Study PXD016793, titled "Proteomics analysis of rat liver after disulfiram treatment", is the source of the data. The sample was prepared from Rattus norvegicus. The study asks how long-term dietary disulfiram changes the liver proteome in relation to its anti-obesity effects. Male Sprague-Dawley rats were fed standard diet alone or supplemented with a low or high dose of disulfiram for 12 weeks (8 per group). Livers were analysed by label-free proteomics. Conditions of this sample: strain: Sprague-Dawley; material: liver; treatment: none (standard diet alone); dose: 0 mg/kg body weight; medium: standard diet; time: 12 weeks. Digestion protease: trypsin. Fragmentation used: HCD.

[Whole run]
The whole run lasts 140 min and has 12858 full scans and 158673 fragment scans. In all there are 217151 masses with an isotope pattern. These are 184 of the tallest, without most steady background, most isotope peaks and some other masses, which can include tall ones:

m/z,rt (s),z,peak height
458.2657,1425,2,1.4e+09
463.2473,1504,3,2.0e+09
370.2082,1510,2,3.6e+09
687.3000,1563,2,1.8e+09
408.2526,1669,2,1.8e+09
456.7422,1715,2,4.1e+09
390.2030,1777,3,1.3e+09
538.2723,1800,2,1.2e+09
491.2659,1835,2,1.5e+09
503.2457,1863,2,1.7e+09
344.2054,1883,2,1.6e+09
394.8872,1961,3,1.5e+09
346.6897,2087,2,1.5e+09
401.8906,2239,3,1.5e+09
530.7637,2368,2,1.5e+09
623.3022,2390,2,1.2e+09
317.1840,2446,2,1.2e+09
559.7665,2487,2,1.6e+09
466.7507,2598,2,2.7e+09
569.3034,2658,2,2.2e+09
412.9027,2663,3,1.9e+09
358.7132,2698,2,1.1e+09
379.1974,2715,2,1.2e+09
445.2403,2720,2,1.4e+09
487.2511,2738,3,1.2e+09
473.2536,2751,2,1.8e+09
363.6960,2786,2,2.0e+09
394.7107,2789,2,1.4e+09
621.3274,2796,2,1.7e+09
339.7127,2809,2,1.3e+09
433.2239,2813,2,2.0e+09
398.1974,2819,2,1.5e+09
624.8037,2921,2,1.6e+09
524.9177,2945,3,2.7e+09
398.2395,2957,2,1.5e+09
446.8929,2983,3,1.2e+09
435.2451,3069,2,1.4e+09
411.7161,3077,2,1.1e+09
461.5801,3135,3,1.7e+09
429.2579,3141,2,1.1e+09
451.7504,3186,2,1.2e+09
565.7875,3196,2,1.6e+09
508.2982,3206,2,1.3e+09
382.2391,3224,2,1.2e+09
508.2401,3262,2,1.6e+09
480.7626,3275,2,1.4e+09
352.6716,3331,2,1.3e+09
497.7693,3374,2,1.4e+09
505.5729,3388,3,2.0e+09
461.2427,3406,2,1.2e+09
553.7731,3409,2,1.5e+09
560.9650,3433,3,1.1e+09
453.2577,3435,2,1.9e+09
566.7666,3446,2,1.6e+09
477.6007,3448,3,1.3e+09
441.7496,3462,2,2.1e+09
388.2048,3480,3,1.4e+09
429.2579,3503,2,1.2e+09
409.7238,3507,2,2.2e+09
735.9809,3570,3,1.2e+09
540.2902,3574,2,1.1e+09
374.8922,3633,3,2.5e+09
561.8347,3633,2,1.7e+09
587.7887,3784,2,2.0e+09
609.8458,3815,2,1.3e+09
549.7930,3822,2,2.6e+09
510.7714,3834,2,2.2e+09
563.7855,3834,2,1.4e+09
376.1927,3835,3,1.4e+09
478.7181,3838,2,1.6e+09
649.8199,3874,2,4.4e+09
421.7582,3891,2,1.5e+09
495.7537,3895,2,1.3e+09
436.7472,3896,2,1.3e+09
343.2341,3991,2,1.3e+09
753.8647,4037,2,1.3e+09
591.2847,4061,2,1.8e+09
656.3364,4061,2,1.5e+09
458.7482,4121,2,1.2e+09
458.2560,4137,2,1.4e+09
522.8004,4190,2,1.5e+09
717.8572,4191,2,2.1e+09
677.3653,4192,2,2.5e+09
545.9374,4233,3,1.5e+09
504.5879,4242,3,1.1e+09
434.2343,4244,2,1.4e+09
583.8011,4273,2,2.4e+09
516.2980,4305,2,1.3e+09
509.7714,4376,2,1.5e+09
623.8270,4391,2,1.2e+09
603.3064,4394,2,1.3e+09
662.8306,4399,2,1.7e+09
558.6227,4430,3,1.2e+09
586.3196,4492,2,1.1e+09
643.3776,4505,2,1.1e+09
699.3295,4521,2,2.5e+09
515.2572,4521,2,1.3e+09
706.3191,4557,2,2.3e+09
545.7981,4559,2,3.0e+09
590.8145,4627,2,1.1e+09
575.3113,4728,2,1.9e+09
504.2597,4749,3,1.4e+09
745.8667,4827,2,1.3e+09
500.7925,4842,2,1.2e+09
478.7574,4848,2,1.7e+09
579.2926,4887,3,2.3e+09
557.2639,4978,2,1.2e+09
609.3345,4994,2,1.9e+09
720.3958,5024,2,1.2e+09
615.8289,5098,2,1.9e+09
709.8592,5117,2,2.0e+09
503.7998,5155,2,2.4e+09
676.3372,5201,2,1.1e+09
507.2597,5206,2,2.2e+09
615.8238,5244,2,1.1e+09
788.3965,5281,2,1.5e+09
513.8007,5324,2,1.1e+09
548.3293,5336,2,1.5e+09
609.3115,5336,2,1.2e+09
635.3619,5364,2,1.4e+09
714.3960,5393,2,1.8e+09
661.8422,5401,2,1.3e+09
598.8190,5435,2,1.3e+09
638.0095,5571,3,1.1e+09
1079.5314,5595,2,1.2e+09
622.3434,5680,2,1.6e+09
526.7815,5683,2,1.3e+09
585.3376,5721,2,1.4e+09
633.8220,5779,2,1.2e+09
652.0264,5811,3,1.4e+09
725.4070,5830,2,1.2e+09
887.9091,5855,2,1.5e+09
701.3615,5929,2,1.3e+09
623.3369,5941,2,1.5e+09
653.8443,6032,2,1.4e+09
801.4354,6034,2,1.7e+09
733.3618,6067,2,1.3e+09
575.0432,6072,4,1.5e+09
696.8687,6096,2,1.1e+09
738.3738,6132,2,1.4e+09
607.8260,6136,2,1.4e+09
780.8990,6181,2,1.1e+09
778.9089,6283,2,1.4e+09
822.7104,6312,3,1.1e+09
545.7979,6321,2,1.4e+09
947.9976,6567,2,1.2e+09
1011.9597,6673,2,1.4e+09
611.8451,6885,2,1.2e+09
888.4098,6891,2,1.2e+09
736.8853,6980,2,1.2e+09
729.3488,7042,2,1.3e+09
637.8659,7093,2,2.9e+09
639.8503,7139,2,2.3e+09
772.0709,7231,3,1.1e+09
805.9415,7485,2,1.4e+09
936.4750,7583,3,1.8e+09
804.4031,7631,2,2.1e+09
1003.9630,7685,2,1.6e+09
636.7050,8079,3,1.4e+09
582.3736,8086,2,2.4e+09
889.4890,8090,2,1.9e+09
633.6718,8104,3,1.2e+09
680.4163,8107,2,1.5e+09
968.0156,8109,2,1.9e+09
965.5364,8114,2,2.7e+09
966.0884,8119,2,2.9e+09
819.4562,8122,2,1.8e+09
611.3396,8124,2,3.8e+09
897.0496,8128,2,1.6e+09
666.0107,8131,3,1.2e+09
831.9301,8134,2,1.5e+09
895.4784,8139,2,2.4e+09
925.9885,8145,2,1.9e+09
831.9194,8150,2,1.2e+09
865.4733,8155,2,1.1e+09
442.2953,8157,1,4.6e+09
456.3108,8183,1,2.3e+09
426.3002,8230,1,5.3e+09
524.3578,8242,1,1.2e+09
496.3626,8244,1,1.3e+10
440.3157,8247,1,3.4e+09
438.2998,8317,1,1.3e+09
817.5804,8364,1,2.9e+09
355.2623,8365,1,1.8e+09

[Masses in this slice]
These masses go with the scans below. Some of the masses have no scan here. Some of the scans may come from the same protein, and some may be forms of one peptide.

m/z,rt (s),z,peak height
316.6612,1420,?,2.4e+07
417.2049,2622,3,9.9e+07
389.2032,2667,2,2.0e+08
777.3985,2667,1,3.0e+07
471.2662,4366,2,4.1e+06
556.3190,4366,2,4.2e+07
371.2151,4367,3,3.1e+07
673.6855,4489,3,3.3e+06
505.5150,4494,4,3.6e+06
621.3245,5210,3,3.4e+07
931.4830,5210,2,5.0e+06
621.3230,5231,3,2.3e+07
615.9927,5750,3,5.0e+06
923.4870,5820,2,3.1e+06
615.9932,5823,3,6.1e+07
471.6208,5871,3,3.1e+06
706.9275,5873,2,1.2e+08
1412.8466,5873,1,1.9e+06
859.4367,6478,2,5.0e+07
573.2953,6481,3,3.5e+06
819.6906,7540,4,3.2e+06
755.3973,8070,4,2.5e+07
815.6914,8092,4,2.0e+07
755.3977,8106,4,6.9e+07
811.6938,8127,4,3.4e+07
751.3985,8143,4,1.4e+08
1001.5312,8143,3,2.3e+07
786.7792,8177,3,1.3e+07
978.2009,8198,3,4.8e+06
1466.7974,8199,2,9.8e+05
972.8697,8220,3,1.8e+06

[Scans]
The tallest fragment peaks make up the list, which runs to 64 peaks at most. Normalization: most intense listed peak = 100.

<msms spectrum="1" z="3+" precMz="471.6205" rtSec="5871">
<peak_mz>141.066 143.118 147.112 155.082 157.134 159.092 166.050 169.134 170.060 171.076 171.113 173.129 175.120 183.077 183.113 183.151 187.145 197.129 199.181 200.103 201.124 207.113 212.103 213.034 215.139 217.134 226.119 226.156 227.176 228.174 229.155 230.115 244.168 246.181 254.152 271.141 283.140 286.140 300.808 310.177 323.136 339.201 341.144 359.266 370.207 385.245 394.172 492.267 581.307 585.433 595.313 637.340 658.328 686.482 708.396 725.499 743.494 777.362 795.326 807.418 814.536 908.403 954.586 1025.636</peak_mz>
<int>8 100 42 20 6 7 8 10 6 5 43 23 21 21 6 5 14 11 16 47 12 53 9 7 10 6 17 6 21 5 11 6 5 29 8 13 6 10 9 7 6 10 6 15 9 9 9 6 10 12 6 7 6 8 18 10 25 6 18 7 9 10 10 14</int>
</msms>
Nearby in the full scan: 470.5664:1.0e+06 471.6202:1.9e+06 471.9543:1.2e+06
Candidates, best first:
  AVAQAGTAGTLLIVK - 99%
From: Triokinase/FMN cyclase (Tkfc, Q4KLZ6)
Explained peaks: a2 (143.118); y1 (147.112); b2 (171.113); AGT-H2O internal (212.103); y2-NH3 (229.155); AGT internal (230.115); y2 (246.181); AQA internal (271.141); y3 (359.266); b4 (370.207); GTLL internal (385.245); b7-H2O (581.307); y5 (585.433); y6 (686.482); y7-H2O (725.499); y7 (743.494); y8 (814.536); y10-H2O (954.586); y11-H2O (1025.636)

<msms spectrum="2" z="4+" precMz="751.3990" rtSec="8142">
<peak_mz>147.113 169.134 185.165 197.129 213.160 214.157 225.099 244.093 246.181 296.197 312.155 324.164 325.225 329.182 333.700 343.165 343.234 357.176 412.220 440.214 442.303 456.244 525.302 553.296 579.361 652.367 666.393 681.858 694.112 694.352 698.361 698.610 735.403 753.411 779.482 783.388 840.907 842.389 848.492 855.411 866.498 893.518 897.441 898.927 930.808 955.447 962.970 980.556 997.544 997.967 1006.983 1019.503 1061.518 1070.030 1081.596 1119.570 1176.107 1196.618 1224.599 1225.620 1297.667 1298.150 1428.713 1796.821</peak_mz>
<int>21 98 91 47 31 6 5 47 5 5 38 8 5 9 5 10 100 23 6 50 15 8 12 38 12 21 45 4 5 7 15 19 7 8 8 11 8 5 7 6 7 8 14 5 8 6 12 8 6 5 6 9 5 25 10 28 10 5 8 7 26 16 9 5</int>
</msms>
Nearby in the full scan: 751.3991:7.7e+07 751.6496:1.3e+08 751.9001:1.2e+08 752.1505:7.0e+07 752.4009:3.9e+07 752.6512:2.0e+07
Candidates, best first:
  LVPVDQIVTLMLDHMTDTSNISHVPVK - 99%
From: Triokinase/FMN cyclase (Tkfc, Q4KLZ6)
Explained peaks: y1 (147.113); VP-CO internal (169.134); a2 (185.165); VP internal (197.129); b2 (213.160); SH internal (225.099); DQ internal (244.093); y2 (246.181); VPV internal (296.197); PVD internal (312.155); SHV internal (324.164); y3-H2O (325.225); y6++ (333.700); y3 (343.234); DQI internal (357.176); PVDQ internal (440.214); y4 (442.303); VDQI internal (456.244); PVDQI internal (553.296); y5 (579.361); b6 (652.367); y6 (666.393); y25++++ (698.361); y25++++ isotope (698.610); y7 (779.482); y14++ (783.388); y15++ (840.907); y8 (893.518); y16++ (897.441); y25+++ (930.808); y17++ (962.970); y9 (980.556); y18++ (1019.503); y19-NH3++ (1061.518); y19++ (1070.030); y10 (1081.596); y20++ (1119.570); y21++ (1176.107); y11 (1196.618); y12 (1297.667); y13 (1428.713)

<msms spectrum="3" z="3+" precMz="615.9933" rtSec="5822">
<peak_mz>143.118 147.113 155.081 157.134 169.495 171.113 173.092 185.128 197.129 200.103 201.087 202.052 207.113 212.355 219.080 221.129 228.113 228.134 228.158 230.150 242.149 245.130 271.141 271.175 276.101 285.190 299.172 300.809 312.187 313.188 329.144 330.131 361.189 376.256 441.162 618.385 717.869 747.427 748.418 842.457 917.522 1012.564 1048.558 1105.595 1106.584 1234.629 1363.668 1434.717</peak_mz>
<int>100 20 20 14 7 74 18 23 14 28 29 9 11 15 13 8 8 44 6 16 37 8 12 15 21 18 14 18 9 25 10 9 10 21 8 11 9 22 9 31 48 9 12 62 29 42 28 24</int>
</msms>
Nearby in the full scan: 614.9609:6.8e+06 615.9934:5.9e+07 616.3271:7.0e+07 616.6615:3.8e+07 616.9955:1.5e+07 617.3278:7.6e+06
Candidates, best first:
  VAGALAEEGMGLEEITKK - 99%
From: Triokinase/FMN cyclase (Tkfc, Q4KLZ6)
Explained peaks: a2 (143.118); y1 (147.113); AL-CO internal (157.134); b2 (171.113); AE-CO internal (173.092); AL internal (185.128); AGA internal (200.103); AE internal (201.087); b3 (228.134); TK internal (230.150); GAL internal (242.149); a4 (271.175); b4 (299.172); AGAL internal (313.188); AEE internal (330.131); y3 (376.256); y5 (618.385); y13++ (717.869); y6 (747.427); y8 (917.522); y9 (1048.558); y10 (1105.595); y11 (1234.629); y12 (1363.668); y13 (1434.717)

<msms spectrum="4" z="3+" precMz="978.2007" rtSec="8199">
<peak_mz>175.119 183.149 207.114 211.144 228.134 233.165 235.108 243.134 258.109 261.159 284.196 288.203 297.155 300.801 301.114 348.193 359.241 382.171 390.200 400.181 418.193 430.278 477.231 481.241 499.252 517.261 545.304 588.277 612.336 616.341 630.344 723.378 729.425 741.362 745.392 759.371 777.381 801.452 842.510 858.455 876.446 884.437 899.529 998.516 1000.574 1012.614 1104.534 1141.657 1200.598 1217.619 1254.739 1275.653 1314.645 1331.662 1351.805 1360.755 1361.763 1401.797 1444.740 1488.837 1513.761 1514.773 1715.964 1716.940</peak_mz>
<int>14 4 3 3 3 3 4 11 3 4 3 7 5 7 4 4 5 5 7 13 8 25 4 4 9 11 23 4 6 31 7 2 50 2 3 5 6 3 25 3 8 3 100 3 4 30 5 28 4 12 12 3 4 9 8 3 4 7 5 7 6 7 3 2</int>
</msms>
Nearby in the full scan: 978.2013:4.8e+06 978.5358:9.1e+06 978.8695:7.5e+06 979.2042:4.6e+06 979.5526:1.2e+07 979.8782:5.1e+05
Candidates, best first:
  SGSSVVLM[Oxidation]VNNLGGLSFLELGIIADAAIR - 99%
From: Triokinase/FMN cyclase (Tkfc, Q4KLZ6)
Explained peaks: y1 (175.119); SF-CO internal (207.114); NL internal (228.134); FL-CO internal (233.165); SF internal (235.108); LE internal (243.134); ADA internal (258.109); FL internal (261.159); LGI internal (284.196); y2 (288.203); b4-H2O (301.114); LSF internal (348.193); y3 (359.241); a5 (390.200); b5-H2O (400.181); b5 (418.193); y4 (430.278); SFLE internal (477.231); b6-H2O (499.252); b6 (517.261); y5 (545.304); b7-H2O (612.336); y6 (616.341); b7 (630.344); y7 (729.425); b8-H2O (759.371); b8 (777.381); y8 (842.510); b9 (876.446); y9 (899.529); y10 (1012.614); b11 (1104.534); y11 (1141.657); b12-NH3 (1200.598); b12 (1217.619); y12 (1254.739); b14-NH3 (1314.645); b14 (1331.662); y13 (1401.797); b15 (1444.740); y14 (1488.837); b16-H2O (1513.761); b16-H2O isotope (1514.773); y17 (1715.964)

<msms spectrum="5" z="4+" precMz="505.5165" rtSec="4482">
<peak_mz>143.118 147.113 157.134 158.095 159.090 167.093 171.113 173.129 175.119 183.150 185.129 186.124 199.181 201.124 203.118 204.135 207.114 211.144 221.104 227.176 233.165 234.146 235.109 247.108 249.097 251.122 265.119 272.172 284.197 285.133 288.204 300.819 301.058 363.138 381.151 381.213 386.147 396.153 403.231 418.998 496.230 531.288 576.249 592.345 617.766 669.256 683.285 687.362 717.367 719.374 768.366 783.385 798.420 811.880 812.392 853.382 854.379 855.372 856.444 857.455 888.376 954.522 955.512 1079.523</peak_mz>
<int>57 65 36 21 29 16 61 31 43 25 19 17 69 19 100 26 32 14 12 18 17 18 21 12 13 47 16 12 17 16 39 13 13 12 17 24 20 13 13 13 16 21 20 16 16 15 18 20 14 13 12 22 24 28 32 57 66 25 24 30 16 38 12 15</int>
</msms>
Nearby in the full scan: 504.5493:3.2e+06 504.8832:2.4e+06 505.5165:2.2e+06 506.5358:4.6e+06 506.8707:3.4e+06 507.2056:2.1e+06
Candidates, best first:
  VALLSGGGSGHEPAH[Carbamidomethyl]AGFIGK - 40%
From: Triokinase/FMN cyclase (Tkfc, Q4KLZ6), if the peptide is right
Explained peaks: a2 (143.118); y1 (147.113); b2 (171.113); y2-H2O (186.124); y2 (204.135); b3 (284.197); y6 (592.345); y16++ (768.366); y17++ (811.880); y8 (857.455); y9 (954.522)

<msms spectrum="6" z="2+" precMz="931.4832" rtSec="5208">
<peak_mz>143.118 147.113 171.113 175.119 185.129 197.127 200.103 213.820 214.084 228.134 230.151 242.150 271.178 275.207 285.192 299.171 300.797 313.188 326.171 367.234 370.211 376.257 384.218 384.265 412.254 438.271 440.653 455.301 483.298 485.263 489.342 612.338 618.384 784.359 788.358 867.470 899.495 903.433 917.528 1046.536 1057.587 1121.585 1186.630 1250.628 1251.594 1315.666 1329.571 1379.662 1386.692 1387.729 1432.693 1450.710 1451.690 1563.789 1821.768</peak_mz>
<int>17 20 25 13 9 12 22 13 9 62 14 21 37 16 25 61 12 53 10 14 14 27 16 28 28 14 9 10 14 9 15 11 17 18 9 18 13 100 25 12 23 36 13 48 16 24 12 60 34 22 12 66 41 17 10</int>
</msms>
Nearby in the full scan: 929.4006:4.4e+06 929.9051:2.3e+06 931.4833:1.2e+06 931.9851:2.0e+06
Against scan 3, the neutral mass is about 15.99 Da heavier. Shared peaks include that scan's b2, b3, b4, y1, y3, y5 and y8. Shifted by that mass: scan 3's y10 to 1121.585, y11 to 1250.628, y12 to 1379.662, y13 to 1450.710.
Candidates, best first:
  VAGALAEEGM[Oxidation]GLEEITKK - 99%
From: Triokinase/FMN cyclase (Tkfc, Q4KLZ6)
Explained peaks: a2 (143.118); y1 (147.113); b2 (171.113); AL internal (185.129); AGA internal (200.103); b3 (228.134); TK internal (230.151); GAL internal (242.150); a4 (271.178); y2 (275.207); b4 (299.171); AGAL internal (313.188); y3 (376.257); b5 (412.254); b6 (483.298); LEEI internal (485.263); y4 (489.342); b7 (612.338); y5 (618.384); y8 (917.528); y10-CH4SO (1057.587); y10 (1121.585); y11-CH4SO (1186.630); y11 (1250.628); y12-CH4SO (1315.666); y12 (1379.662); y13-H2O (1432.693); y13 (1450.710); y14 (1563.789)

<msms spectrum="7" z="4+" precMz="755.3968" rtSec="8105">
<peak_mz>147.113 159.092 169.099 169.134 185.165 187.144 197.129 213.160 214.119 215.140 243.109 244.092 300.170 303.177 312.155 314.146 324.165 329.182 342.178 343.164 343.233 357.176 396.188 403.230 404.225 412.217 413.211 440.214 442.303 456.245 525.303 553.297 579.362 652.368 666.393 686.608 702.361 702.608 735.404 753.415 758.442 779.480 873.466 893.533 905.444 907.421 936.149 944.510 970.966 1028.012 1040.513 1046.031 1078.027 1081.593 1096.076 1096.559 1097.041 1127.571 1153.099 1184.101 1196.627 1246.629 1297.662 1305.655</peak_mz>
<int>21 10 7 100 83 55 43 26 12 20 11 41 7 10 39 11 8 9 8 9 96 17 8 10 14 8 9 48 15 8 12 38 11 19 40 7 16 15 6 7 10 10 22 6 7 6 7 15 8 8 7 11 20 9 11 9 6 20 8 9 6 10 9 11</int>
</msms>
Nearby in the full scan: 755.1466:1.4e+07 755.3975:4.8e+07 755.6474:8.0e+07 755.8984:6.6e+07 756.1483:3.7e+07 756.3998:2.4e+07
Compared with scan 2, the neutral mass is about 15.99 Da heavier. The peaks in common include that scan's y4, y5, y6, y7, y8, y10, y11 and y12. Moved by the same mass, divided by the ion's charge: scan 2's y16++ to 905.444, y17++ to 970.966, y19++ to 1078.027, y20++ to 1127.571, y21++ to 1184.101.
Candidates, best first:
  LVPVDQIVTLMLDHM[Oxidation]TDTSNISHVPVK - 90%
  LVPVDQIVTLM[Oxidation]LDHMTDTSNISHVPVK - 10%
Same sequence; the site is what is uncertain.
From: Triokinase/FMN cyclase (Tkfc, Q4KLZ6)
Explained peaks for the first candidate: y1 (147.113); a2 (185.165); b2 (213.160); PVD internal (312.155); SHV internal (324.165); VDQ internal (343.164); y3 (343.233); DQI internal (357.176); PVDQ internal (440.214); y4 (442.303); VDQI internal (456.245); PVDQI internal (553.297); y5 (579.362); b6 (652.368); y6 (666.393); y25++++ (702.361); y25++++ isotope (702.608); y7 (779.480); y8 (893.533); y16++ (905.444); y25+++ (936.149); y17++ (970.966); y19-CH4SO++ (1046.031); y19++ (1078.027); y10 (1081.593); y20++ (1127.571); y21++ (1184.101); y11 (1196.627); y12 (1297.662); y23++ (1305.655)

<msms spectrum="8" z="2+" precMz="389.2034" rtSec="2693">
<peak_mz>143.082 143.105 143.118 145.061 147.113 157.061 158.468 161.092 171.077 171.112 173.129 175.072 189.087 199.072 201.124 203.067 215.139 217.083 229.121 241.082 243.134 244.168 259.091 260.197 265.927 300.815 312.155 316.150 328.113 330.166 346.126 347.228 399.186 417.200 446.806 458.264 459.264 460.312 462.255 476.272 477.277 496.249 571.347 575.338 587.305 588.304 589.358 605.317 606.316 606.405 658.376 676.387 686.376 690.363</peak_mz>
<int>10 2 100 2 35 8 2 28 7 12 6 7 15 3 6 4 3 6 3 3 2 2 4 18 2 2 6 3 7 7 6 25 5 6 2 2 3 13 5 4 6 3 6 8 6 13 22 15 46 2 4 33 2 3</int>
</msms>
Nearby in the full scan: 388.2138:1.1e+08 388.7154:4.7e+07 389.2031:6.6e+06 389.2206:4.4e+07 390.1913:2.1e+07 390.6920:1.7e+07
Candidates, best first:
  SDLDSLK - 99%
From: Triokinase/FMN cyclase (Tkfc, Q4KLZ6)
Explained peaks: y1 (147.113); a2 (175.072); b2 (203.067); y2 (260.197); b3 (316.150); y3 (347.228); y4 (462.255); y5 (575.338); y6 (690.363)

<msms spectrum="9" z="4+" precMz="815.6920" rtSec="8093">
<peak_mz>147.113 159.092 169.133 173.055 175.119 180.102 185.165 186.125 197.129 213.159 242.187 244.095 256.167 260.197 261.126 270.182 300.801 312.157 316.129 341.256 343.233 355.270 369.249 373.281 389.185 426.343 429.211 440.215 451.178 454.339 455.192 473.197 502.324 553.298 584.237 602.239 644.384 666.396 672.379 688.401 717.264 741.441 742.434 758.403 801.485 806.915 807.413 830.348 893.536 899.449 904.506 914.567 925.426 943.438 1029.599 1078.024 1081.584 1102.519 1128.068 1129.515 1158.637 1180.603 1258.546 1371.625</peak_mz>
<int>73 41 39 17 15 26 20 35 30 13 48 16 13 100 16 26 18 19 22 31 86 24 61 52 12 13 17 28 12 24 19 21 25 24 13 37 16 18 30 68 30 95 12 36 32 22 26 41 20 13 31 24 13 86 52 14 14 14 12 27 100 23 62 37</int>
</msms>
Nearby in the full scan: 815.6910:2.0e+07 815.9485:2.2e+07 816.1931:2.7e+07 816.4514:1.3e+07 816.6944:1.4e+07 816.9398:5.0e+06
Candidates, best first:
  IKLVPVDQIVTLMLDHM[Oxidation]TDTSNISHVPVK - 45%
  IKLVPVDQIVTLM[Oxidation]LDHMTDTSNISHVPVK - 45%
Same sequence; the site is what is uncertain.
From: Triokinase/FMN cyclase (Tkfc, Q4KLZ6)
Explained peaks for the first candidate: y1 (147.113); b3-H2O++ (169.133); b2 (242.187); y3 (343.233); b3 (355.270); a4 (426.343); b4 (454.339); y6 (666.396); b8 (893.536); y19++ (1078.024); y10 (1081.584)

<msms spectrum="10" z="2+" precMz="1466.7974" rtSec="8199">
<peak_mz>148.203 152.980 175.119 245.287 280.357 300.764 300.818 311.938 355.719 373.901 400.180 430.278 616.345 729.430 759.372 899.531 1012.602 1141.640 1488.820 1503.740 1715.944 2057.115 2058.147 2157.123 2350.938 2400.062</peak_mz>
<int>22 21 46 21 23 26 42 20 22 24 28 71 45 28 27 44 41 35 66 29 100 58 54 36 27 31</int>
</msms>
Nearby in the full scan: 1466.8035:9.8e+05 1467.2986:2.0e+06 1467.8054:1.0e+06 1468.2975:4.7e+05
Same neutral mass as scan 4, in a different charge state and at about the same time. Shared peaks include scan 4's y4, y6, y7, y9, y10, y11, y14 and y17.
Candidates, best first:
  SGSSVVLM[Oxidation]VNNLGGLSFLELGIIADAAIR - 90%
From: Triokinase/FMN cyclase (Tkfc, Q4KLZ6)
Explained peaks: y1 (175.119); b5-H2O (400.180); y4 (430.278); y6 (616.345); y7 (729.430); b8-H2O (759.372); y9 (899.531); y10 (1012.602); y11 (1141.640); y14 (1488.820); y17 (1715.944); y20 (2057.115)

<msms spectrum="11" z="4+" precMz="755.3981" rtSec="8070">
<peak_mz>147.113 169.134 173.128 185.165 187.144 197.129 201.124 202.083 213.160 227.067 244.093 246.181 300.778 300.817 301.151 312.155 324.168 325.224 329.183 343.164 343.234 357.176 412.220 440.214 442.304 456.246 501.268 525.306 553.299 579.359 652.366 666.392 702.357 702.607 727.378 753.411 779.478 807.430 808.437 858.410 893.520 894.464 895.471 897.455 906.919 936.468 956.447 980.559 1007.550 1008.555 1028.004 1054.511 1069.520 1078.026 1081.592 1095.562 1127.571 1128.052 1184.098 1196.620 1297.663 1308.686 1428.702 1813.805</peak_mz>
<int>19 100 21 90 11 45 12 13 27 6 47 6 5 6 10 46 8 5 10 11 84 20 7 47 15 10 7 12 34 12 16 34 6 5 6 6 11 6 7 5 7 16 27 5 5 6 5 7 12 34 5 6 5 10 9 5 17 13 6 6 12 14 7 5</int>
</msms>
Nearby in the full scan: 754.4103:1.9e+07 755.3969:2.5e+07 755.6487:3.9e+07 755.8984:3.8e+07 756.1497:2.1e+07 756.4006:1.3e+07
Same precursor as scan 7. A modification may sit on another residue here, which would move the fragments between the two sites. Recurring here: scan 7's y8, y10, y11, y12, y19++, y20++, y21++ and y25++++.
Candidates, best first:
  LVPVDQIVTLM[Oxidation]LDHMTDTSNISHVPVK - 95%
  LVPVDQIVTLMLDHM[Oxidation]TDTSNISHVPVK - 5%
Same sequence; the site is what is uncertain.
From: Triokinase/FMN cyclase (Tkfc, Q4KLZ6)
Explained peaks for the first candidate: y1 (147.113); a2 (185.165); b2 (213.160); y2 (246.181); PVD internal (312.155); SHV internal (324.168); y3-H2O (325.224); VDQ internal (343.164); y3 (343.234); DQI internal (357.176); PVDQ internal (440.214); y4 (442.304); VDQI internal (456.246); PVDQI internal (553.299); y5 (579.359); b6 (652.366); y6 (666.392); y25++++ (702.357); y25++++ isotope (702.607); y7 (779.478); y8 (893.520); y16++ (897.455); y9 (980.559); b19-H2O++ (1054.511); y19-NH3++ (1069.520); y19++ (1078.026); y10 (1081.592); y20-CH4SO++ (1095.562); y20++ (1127.571); y21++ (1184.098); y11 (1196.620); y12 (1297.663); y13 (1428.702)

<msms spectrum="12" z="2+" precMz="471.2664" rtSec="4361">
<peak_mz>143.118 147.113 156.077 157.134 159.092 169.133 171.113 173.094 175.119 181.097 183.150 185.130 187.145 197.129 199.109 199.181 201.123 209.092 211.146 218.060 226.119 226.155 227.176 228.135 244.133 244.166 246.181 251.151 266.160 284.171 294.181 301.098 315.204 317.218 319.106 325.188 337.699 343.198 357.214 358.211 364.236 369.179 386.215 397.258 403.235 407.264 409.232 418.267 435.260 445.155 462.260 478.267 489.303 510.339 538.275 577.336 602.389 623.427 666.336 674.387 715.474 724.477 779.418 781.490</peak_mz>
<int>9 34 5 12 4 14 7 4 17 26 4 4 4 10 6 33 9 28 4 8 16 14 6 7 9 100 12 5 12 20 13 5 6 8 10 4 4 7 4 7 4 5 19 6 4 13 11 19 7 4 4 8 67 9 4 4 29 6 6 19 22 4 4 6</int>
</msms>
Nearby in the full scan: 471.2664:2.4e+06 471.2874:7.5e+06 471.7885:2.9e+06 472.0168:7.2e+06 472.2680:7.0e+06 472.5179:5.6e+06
Candidates, best first:
  C[Carbamidomethyl]GTILIHK - 90%
From: Triokinase/FMN cyclase (Tkfc, Q4KLZ6)
Explained peaks: y1 (147.113); b2 (218.060); y2-H2O (266.160); y2 (284.171); b3-H2O (301.098); b3 (319.106); y3 (397.258); prec-H2O++ (462.260); y4 (510.339); y5 (623.427); y6 (724.477); y7 (781.490)

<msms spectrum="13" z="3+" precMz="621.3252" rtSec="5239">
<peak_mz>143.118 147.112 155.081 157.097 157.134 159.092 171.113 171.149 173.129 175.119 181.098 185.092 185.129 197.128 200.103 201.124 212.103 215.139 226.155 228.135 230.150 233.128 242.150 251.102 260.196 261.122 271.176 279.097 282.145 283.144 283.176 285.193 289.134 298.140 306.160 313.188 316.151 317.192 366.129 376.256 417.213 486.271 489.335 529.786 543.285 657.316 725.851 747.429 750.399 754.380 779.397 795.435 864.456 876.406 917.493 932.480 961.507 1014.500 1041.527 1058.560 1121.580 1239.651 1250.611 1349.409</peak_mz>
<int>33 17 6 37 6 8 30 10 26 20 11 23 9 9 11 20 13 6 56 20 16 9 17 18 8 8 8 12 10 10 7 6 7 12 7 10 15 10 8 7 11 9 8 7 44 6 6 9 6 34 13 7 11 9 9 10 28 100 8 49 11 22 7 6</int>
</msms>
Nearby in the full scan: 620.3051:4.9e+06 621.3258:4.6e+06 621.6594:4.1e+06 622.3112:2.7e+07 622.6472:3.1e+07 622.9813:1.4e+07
Same neutral mass as scan 6, at another charge. Recurring here: scan 6's b2, b3, y1, y3, y4, y10 and y11.
Candidates, best first:
  VAGALAEEGM[Oxidation]GLEEITKK - 90%
From: Triokinase/FMN cyclase (Tkfc, Q4KLZ6)
Explained peaks: a2 (143.118); y1 (147.112); b2 (171.113); b3 (228.135); y3 (376.256); y4 (489.335); y13++ (725.851); y6 (747.429); y10 (1121.580); y11 (1250.611)
Likely also present: LSDYFPKPYPNPEAAR, 3+, precursor 622.31. Ions: y1 (175.119); b2 (201.124); b3 (316.151); y3 (317.192); y5 (543.285); y7 (754.380); y9 (1014.500); y11 (1239.651)

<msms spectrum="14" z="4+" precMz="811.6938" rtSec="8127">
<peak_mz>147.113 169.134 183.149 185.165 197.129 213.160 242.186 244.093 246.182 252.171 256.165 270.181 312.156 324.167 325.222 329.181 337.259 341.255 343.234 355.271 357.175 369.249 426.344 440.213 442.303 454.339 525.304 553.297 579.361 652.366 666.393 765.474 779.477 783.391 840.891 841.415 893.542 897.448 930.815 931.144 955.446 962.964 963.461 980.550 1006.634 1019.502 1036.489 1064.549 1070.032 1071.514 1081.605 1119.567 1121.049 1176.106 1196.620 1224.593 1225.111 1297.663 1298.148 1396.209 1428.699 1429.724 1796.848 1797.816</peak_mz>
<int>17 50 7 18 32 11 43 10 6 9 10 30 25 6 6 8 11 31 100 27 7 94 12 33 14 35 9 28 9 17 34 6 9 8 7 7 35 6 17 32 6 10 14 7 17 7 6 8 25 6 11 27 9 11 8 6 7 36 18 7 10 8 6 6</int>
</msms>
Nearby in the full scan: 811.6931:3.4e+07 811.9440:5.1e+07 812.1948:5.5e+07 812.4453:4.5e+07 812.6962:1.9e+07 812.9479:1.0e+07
Compared with scan 2, the neutral mass is about 241.18 Da heavier. Recurring here: that scan's y13, y14++, y16++, y17++, y18++, y19++, y20++ and y25+++. Shifted by that mass: scan 2's b2 to 454.339 (b4 here), b6 to 893.542 (b8 here).
Candidates, best first:
  IKLVPVDQIVTLMLDHMTDTSNISHVPVK - 99%
From: Triokinase/FMN cyclase (Tkfc, Q4KLZ6)
Explained peaks: y1 (147.113); b3-H2O++ (169.134); LV-CO internal (185.165); VP internal (197.129); LV internal (213.160); b2 (242.186); DQ internal (244.093); y2 (246.182); PVD internal (312.156); SHV internal (324.167); y3-H2O (325.222); b3-H2O (337.259); KLV internal (341.255); y3 (343.234); b3 (355.271); DQI internal (357.175); a4 (426.344); PVDQ internal (440.213); y4 (442.303); b4 (454.339); PVDQI internal (553.297); y5 (579.361); PVDQIV internal (652.366); y6 (666.393); y7 (779.477); y14++ (783.391); b8 (893.542); y16++ (897.448); y25+++ (930.815); y25+++ isotope (931.144); y17++ (962.964); y17++ isotope (963.461); y9 (980.550); b9 (1006.634); y18++ (1019.502); y19++ (1070.032); y10 (1081.605); y20++ (1119.567); b21++ (1176.106); y11 (1196.620); y12 (1297.663); y13 (1428.699)

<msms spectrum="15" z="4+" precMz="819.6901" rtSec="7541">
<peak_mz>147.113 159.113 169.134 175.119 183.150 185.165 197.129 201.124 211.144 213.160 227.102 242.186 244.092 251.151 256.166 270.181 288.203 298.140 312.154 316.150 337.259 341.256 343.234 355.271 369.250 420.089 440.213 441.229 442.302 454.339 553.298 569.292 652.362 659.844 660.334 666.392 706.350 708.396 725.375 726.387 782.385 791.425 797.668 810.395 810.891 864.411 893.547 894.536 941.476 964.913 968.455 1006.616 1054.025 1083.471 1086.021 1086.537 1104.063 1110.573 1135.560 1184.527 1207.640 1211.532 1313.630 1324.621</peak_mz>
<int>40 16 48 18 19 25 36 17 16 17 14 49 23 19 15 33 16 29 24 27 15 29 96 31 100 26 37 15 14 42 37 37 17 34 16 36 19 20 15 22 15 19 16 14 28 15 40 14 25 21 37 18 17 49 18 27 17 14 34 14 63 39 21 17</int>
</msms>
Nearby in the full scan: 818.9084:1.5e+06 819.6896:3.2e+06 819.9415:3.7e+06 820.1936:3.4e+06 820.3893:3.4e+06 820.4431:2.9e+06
Against scan 14, the neutral mass is about 31.99 Da heavier. Recurring here: scan 14's b3, b4, b8, b9, y1, y3, y4 and y6. Shifted by that mass, divided by the ion's charge: scan 14's y19++ to 1086.021, y20++ to 1135.560, y25+++ to 941.476.
Candidates, best first:
  IKLVPVDQIVTLM[Oxidation]LDHM[Oxidation]TDTSNISHVPVK - 90%
From: Triokinase/FMN cyclase (Tkfc, Q4KLZ6)
Explained peaks: y1 (147.113); b3-H2O++ (169.134); b2 (242.186); PVD internal (312.154); b3-H2O (337.259); KLV internal (341.256); y3 (343.234); b3 (355.271); PVDQ internal (440.213); y4 (442.302); b4 (454.339); PVDQI internal (553.298); PVDQIV internal (652.362); y6 (666.392); y14-H2O++ (782.385); b8 (893.547); y25+++ (941.476); b9 (1006.616); y19-CH4SO++ (1054.025); y19++ (1086.021); y20++ (1135.560); y23++ (1313.630)
Likely also present: DSLLQDGEFTMDLR, 2+, precursor 820.39. Ions: y1 (175.119); y2 (288.203); b3 (316.150); y8 (968.455); y9 (1083.471); y10 (1211.532); y11 (1324.621)

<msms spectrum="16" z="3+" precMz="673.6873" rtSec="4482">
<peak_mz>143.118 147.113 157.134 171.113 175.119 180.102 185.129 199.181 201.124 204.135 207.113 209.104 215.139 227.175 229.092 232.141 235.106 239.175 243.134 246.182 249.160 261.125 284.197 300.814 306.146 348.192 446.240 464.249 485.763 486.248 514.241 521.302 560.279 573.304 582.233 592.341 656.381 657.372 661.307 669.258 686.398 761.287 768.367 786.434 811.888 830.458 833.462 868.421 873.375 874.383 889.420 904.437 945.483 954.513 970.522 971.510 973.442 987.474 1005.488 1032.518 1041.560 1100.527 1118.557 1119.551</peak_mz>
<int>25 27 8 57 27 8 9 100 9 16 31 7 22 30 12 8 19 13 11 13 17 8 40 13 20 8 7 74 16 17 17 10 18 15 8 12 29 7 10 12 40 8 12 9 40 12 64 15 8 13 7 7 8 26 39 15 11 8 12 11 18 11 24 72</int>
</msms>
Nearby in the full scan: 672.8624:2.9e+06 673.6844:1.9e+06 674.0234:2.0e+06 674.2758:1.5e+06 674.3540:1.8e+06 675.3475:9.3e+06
Candidates, best first:
  VALLSGGGSGHEPAH[Carbamidomethyl]AGFIGK - 90%
From: Triokinase/FMN cyclase (Tkfc, Q4KLZ6)
Explained peaks: a2 (143.118); y1 (147.113); b2 (171.113); y2 (204.135); b3 (284.197); y5 (521.302); y6 (592.341); y16++ (768.367); y7 (786.434); y17++ (811.888); y18++ (868.421); y9 (954.513)

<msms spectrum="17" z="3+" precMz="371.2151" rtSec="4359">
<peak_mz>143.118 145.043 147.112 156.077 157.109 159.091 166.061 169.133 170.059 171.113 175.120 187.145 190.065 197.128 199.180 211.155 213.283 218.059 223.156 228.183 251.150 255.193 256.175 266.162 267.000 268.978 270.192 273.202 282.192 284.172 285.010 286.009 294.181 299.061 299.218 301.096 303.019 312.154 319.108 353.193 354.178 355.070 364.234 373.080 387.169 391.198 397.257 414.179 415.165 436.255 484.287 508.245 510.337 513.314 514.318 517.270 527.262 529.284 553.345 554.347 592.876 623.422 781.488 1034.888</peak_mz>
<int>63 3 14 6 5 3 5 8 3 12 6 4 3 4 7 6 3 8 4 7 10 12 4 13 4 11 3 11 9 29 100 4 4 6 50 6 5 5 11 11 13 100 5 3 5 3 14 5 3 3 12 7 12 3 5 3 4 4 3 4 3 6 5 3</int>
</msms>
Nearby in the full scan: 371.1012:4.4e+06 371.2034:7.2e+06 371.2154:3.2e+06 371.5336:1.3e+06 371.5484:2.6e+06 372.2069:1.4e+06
Against scan 12, the neutral mass is about 170.11 Da heavier. The two peak together, so the shorter may have broken off the longer in the ion source. Shared peaks include that scan's y1, y2, y3, y4, y5 and y7.
Candidates, best first:
  GLC[Carbamidomethyl]GTILIHK - 99%
From: Triokinase/FMN cyclase (Tkfc, Q4KLZ6)
Explained peaks: a2 (143.118); y1 (147.112); b2 (171.113); y2-H2O (266.162); y2 (284.172); C[Carbamidomethyl]GT-H2O internal (301.096); C[Carbamidomethyl]GT internal (319.108); LIH internal (364.234); y3 (397.257); y4 (510.337); y5 (623.422); y7 (781.488)

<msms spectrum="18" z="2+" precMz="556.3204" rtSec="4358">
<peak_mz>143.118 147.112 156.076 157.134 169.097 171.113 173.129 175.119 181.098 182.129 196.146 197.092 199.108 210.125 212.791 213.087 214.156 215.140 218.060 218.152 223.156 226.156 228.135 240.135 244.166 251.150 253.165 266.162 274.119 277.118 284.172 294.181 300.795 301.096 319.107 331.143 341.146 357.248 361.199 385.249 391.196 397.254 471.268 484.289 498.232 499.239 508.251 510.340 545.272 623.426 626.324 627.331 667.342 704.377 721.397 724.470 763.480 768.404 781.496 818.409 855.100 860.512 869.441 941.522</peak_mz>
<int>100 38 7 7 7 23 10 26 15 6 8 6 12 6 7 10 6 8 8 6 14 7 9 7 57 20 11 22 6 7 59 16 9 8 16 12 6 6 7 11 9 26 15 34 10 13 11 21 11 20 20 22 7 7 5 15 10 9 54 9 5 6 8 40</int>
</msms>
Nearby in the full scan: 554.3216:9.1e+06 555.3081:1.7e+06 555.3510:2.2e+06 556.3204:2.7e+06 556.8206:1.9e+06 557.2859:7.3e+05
The same neutral mass as scan 17, at another charge and at about the same time. The peaks in common include that scan's b2, y1, y2, y3, y4, y5 and y7.
Candidates, best first:
  GLC[Carbamidomethyl]GTILIHK - 99%
From: Triokinase/FMN cyclase (Tkfc, Q4KLZ6)
Explained peaks: a2 (143.118); y1 (147.112); b2 (171.113); TI internal (215.140); C[Carbamidomethyl]G internal (218.060); IH-CO internal (223.156); IH internal (251.150); y2-H2O (266.162); LC[Carbamidomethyl] internal (274.119); y2 (284.172); C[Carbamidomethyl]GT-H2O internal (301.096); C[Carbamidomethyl]GT internal (319.107); b3 (331.143); y3 (397.254); y8++ (471.268); y4 (510.340); y5 (623.426); y6 (724.470); y7-H2O (763.480); y7 (781.496); y8 (941.522)

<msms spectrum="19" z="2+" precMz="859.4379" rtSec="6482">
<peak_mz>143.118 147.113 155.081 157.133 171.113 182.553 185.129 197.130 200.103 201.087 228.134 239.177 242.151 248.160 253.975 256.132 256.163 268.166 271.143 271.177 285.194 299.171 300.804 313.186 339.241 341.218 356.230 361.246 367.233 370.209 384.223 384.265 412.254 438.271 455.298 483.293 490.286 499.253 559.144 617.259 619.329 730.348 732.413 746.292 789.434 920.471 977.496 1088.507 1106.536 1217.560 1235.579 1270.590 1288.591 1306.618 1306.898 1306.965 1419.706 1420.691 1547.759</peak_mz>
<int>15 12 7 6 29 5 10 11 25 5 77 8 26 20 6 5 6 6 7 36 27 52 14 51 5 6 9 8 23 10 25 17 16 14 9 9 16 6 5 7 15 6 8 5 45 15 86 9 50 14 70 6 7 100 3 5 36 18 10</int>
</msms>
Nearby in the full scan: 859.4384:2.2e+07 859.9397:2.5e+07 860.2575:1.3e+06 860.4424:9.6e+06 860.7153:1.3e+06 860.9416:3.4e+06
Compared with scan 3, this peptide measures about 128.10 Da lighter. The peaks in common include scan 3's b2, b3, b4 and y1. Moved by the same mass: scan 3's y3 to 248.160 (y2 here), y5 to 490.286 (y4 here), y6 to 619.329 (y5 here), y8 to 789.434 (y7 here), y9 to 920.471 (y8 here).
Candidates, best first:
  VAGALAEEGMGLEEITK - 99%
From: Triokinase/FMN cyclase (Tkfc, Q4KLZ6)
Explained peaks: a2 (143.118); y1 (147.113); AL-CO internal (157.133); b2 (171.113); AL internal (185.129); AGA internal (200.103); AE internal (201.087); b3 (228.134); GAL internal (242.151); y2 (248.160); ALA internal (256.163); a4 (271.177); b4 (299.171); AGAL internal (313.186); y3 (361.246); b5 (412.254); a6 (455.298); b6 (483.293); y4 (490.286); y5 (619.329); y6 (732.413); y7 (789.434); y8 (920.471); y9 (977.496); y10 (1106.536); y11-H2O (1217.560); y11 (1235.579); y12 (1306.618); y13 (1419.706); y15 (1547.759)

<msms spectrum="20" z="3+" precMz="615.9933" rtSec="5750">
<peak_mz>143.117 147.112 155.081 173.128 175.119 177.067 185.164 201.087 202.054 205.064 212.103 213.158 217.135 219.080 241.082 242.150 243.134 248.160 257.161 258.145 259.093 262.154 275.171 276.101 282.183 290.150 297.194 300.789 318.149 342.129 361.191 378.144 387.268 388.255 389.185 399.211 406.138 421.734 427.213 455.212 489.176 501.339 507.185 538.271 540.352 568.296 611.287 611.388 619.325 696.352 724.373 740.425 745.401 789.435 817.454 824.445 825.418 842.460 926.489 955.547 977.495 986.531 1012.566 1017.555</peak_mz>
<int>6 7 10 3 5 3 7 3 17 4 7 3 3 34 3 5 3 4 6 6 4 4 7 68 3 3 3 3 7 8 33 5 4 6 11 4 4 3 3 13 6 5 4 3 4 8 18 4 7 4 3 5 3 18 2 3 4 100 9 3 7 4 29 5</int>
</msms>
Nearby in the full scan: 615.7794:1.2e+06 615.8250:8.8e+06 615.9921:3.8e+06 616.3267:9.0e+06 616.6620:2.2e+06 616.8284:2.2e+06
Against scan 19, the neutral mass is about 128.10 Da heavier. Shared peaks include scan 19's y1, y2, y5, y7 and y9. Shifted by that mass: scan 19's b5 to 540.352 (b6 here), b6 to 611.388 (b7 here).
Candidates, best first:
  KVAGALAEEGMGLEEITK - 90%
From: Triokinase/FMN cyclase (Tkfc, Q4KLZ6)
Explained peaks: y1 (147.112); y2 (248.160); b3-NH3 (282.183); b7-H2O++ (297.194); b6 (540.352); b7 (611.388); y5 (619.325); b8 (740.425); y7 (789.435); b10 (926.489); y9 (977.495)

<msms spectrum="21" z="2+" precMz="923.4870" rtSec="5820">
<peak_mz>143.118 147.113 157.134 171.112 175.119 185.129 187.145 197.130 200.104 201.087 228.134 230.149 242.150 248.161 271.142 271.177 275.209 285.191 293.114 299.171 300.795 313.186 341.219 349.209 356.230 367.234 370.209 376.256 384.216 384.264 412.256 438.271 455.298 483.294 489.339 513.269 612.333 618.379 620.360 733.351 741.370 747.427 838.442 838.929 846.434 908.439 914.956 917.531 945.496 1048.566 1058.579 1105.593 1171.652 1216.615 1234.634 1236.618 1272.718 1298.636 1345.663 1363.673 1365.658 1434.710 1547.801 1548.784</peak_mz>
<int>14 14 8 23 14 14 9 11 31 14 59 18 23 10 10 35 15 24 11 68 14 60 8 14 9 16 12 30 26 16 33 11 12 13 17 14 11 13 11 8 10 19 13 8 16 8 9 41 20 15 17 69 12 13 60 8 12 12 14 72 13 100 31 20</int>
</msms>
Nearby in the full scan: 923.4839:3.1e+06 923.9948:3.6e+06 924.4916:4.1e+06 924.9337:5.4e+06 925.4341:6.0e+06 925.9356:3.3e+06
Same neutral mass as scan 3, in a different charge state and at about the same time. The peaks in common include scan 3's y5, y6, y8, y9, y10, y11, y12 and y13.
Candidates, best first:
  VAGALAEEGMGLEEITKK - 99%
From: Triokinase/FMN cyclase (Tkfc, Q4KLZ6)
Explained peaks: a2 (143.118); y1 (147.113); AL-CO internal (157.134); b2 (171.112); AL internal (185.129); AGA internal (200.104); AE internal (201.087); b3 (228.134); TK internal (230.149); GAL internal (242.150); a4 (271.177); y2 (275.209); b4 (299.171); AGAL internal (313.186); y3 (376.256); b5 (412.256); a6 (455.298); b6 (483.294); y4 (489.339); b7 (612.333); y5 (618.379); b8 (741.370); y6 (747.427); y16++ (838.442); y8 (917.531); y9 (1048.566); y10 (1105.593); y11-H2O (1216.615); y11 (1234.634); y12-H2O (1345.663); y12 (1363.673); y13 (1434.710); y14 (1547.801)

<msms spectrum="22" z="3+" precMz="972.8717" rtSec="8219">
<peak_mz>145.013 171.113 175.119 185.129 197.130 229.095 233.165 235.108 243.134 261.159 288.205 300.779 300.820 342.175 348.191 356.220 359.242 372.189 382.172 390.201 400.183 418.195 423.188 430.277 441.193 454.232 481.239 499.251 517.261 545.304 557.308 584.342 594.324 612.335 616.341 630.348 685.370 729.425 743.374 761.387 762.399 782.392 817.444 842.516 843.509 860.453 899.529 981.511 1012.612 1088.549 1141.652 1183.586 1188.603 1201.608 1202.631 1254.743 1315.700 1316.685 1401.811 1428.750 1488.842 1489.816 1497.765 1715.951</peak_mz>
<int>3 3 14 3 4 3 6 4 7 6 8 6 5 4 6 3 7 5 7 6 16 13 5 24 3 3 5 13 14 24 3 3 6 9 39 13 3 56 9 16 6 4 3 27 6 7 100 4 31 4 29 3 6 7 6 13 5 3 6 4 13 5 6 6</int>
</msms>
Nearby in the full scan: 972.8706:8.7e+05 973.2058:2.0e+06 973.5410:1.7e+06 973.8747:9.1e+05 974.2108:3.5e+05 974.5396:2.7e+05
Relative to scan 10, this peptide measures about 15.99 Da lighter. Recurring here: that scan's y4, y6, y7, y9, y10, y11, y14 and y17.
Candidates, best first:
  SGSSVVLMVNNLGGLSFLELGIIADAAIR - 99%
From: Triokinase/FMN cyclase (Tkfc, Q4KLZ6)
Explained peaks: LG internal (171.113); y1 (175.119); IA internal (185.129); NN internal (229.095); FL-CO internal (233.165); SF internal (235.108); LE internal (243.134); FL internal (261.159); y2 (288.205); NNL internal (342.175); LSF internal (348.191); LEL internal (356.220); y3 (359.242); a5 (390.201); b5-H2O (400.183); b5 (418.195); y4 (430.277); b6-H2O (499.251); b6 (517.261); y5 (545.304); b7-H2O (612.335); y6 (616.341); b7 (630.348); y7 (729.425); b8-H2O (743.374); b8 (761.387); y8 (842.516); b9 (860.453); y9 (899.529); y10 (1012.612); b11 (1088.549); y11 (1141.652); y12 (1254.743); y13 (1401.811); b15 (1428.750); y14 (1488.842); b16-H2O (1497.765); y17 (1715.951)

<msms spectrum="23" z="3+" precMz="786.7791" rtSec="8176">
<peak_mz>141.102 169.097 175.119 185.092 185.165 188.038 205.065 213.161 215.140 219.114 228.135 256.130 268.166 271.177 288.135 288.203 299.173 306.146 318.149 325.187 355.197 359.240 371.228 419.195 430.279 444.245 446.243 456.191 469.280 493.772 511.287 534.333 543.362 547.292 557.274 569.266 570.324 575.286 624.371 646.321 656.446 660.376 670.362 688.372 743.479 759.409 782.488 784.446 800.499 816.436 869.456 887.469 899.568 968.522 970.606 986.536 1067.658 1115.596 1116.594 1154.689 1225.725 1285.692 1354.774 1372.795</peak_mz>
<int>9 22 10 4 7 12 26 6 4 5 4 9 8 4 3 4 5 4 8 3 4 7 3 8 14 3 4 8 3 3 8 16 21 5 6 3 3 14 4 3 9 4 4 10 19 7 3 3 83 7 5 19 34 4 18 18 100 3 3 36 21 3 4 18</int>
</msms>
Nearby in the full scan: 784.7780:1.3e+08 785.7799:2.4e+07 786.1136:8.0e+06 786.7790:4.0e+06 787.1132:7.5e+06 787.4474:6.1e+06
Candidates, best first:
  GM[Oxidation]LTGVIAGAVFASPAVGSILAAIR - 99%
From: Triokinase/FMN cyclase (Tkfc, Q4KLZ6)
Explained peaks: PA-CO internal (141.102); PA internal (169.097); y1 (175.119); SP internal (185.092); VI-CO internal (185.165); b2 (205.065); VI internal (213.161); LT internal (215.140); FA internal (219.114); GAV internal (228.135); ASP internal (256.130); PAV internal (268.166); y2-NH3 (271.177); FAS-H2O internal (288.135); y2 (288.203); AGAV internal (299.173); FAS internal (306.146); b3 (318.149); PAVG internal (325.187); b4-CH4SO (355.197); y3 (359.240); LTGV internal (371.228); b4 (419.195); y4 (430.279); b6-CH4SO (511.287); y11++ (534.333); y5 (543.362); a6 (547.292); b6-H2O (557.274); b6 (575.286); b7-CH4SO (624.371); y6 (656.446); a7 (660.376); b7-H2O (670.362); b7 (688.372); y7 (743.479); b8 (759.409); y8-H2O (782.488); y8 (800.499); b9 (816.436); b10-H2O (869.456); b10 (887.469); y9 (899.568); b11-H2O (968.522); y10 (970.606); b11 (986.536); y11 (1067.658); b12-H2O (1115.596); b12-H2O isotope (1116.594); y12 (1154.689); y13 (1225.725); y14-H2O (1354.774); y14 (1372.795)

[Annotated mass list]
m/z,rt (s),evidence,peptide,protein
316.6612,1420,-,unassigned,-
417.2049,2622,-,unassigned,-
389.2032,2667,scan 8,SDLDSLK,Tkfc
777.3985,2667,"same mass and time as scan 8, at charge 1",SDLDSLK,Tkfc
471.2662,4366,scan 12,C[Carbamidomethyl]GTILIHK,Tkfc
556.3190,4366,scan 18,GLC[Carbamidomethyl]GTILIHK,Tkfc
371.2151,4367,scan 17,GLC[Carbamidomethyl]GTILIHK,Tkfc
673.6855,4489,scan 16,VALLSGGGSGHEPAH[Carbamidomethyl]AGFIGK,Tkfc
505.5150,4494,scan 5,VALLSGGGSGHEPAH[Carbamidomethyl]AGFIGK (only a guess),"Tkfc, if the peptide is right"
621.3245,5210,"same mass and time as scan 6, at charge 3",VAGALAEEGM[Oxidation]GLEEITKK,Tkfc
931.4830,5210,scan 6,VAGALAEEGM[Oxidation]GLEEITKK,Tkfc
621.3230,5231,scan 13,VAGALAEEGM[Oxidation]GLEEITKK,Tkfc
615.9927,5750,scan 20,KVAGALAEEGMGLEEITK,Tkfc
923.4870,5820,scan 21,VAGALAEEGMGLEEITKK,Tkfc
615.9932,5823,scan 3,VAGALAEEGMGLEEITKK,Tkfc
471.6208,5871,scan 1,AVAQAGTAGTLLIVK,Tkfc
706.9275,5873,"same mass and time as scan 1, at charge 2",AVAQAGTAGTLLIVK,Tkfc
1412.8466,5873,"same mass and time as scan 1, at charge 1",AVAQAGTAGTLLIVK,Tkfc
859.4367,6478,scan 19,VAGALAEEGMGLEEITK,Tkfc
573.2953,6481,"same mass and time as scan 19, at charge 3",VAGALAEEGMGLEEITK,Tkfc
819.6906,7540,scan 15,IKLVPVDQIVTLM[Oxidation]LDHM[Oxidation]TDTSNISHVPVK,Tkfc
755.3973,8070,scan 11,LVPVDQIVTLM[Oxidation]LDHMTDTSNISHVPVK (site uncertain),Tkfc
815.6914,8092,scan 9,IKLVPVDQIVTLMLDHM[Oxidation]TDTSNISHVPVK (site uncertain),Tkfc
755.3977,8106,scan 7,LVPVDQIVTLMLDHM[Oxidation]TDTSNISHVPVK (site uncertain),Tkfc
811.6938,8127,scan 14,IKLVPVDQIVTLMLDHMTDTSNISHVPVK,Tkfc
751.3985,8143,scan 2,LVPVDQIVTLMLDHMTDTSNISHVPVK,Tkfc
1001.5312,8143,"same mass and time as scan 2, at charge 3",LVPVDQIVTLMLDHMTDTSNISHVPVK,Tkfc
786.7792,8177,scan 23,GM[Oxidation]LTGVIAGAVFASPAVGSILAAIR,Tkfc
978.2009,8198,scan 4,SGSSVVLM[Oxidation]VNNLGGLSFLELGIIADAAIR,Tkfc
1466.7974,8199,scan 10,SGSSVVLM[Oxidation]VNNLGGLSFLELGIIADAAIR,Tkfc
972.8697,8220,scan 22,SGSSVVLMVNNLGGLSFLELGIIADAAIR,Tkfc

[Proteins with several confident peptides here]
- Scans 1, 2, 3, 4, 6, 7, 8, 9, 10, 11, 12, 13, 14, 15, 16, 17, 18, 19, 20, 21, 22 and 23: 12 peptides of Triokinase/FMN cyclase (Tkfc, Q4KLZ6). These scans cover residues 40-46, 49-109, 153-180 and 229-286 of its 578 residues. Scan 5 may belong here too.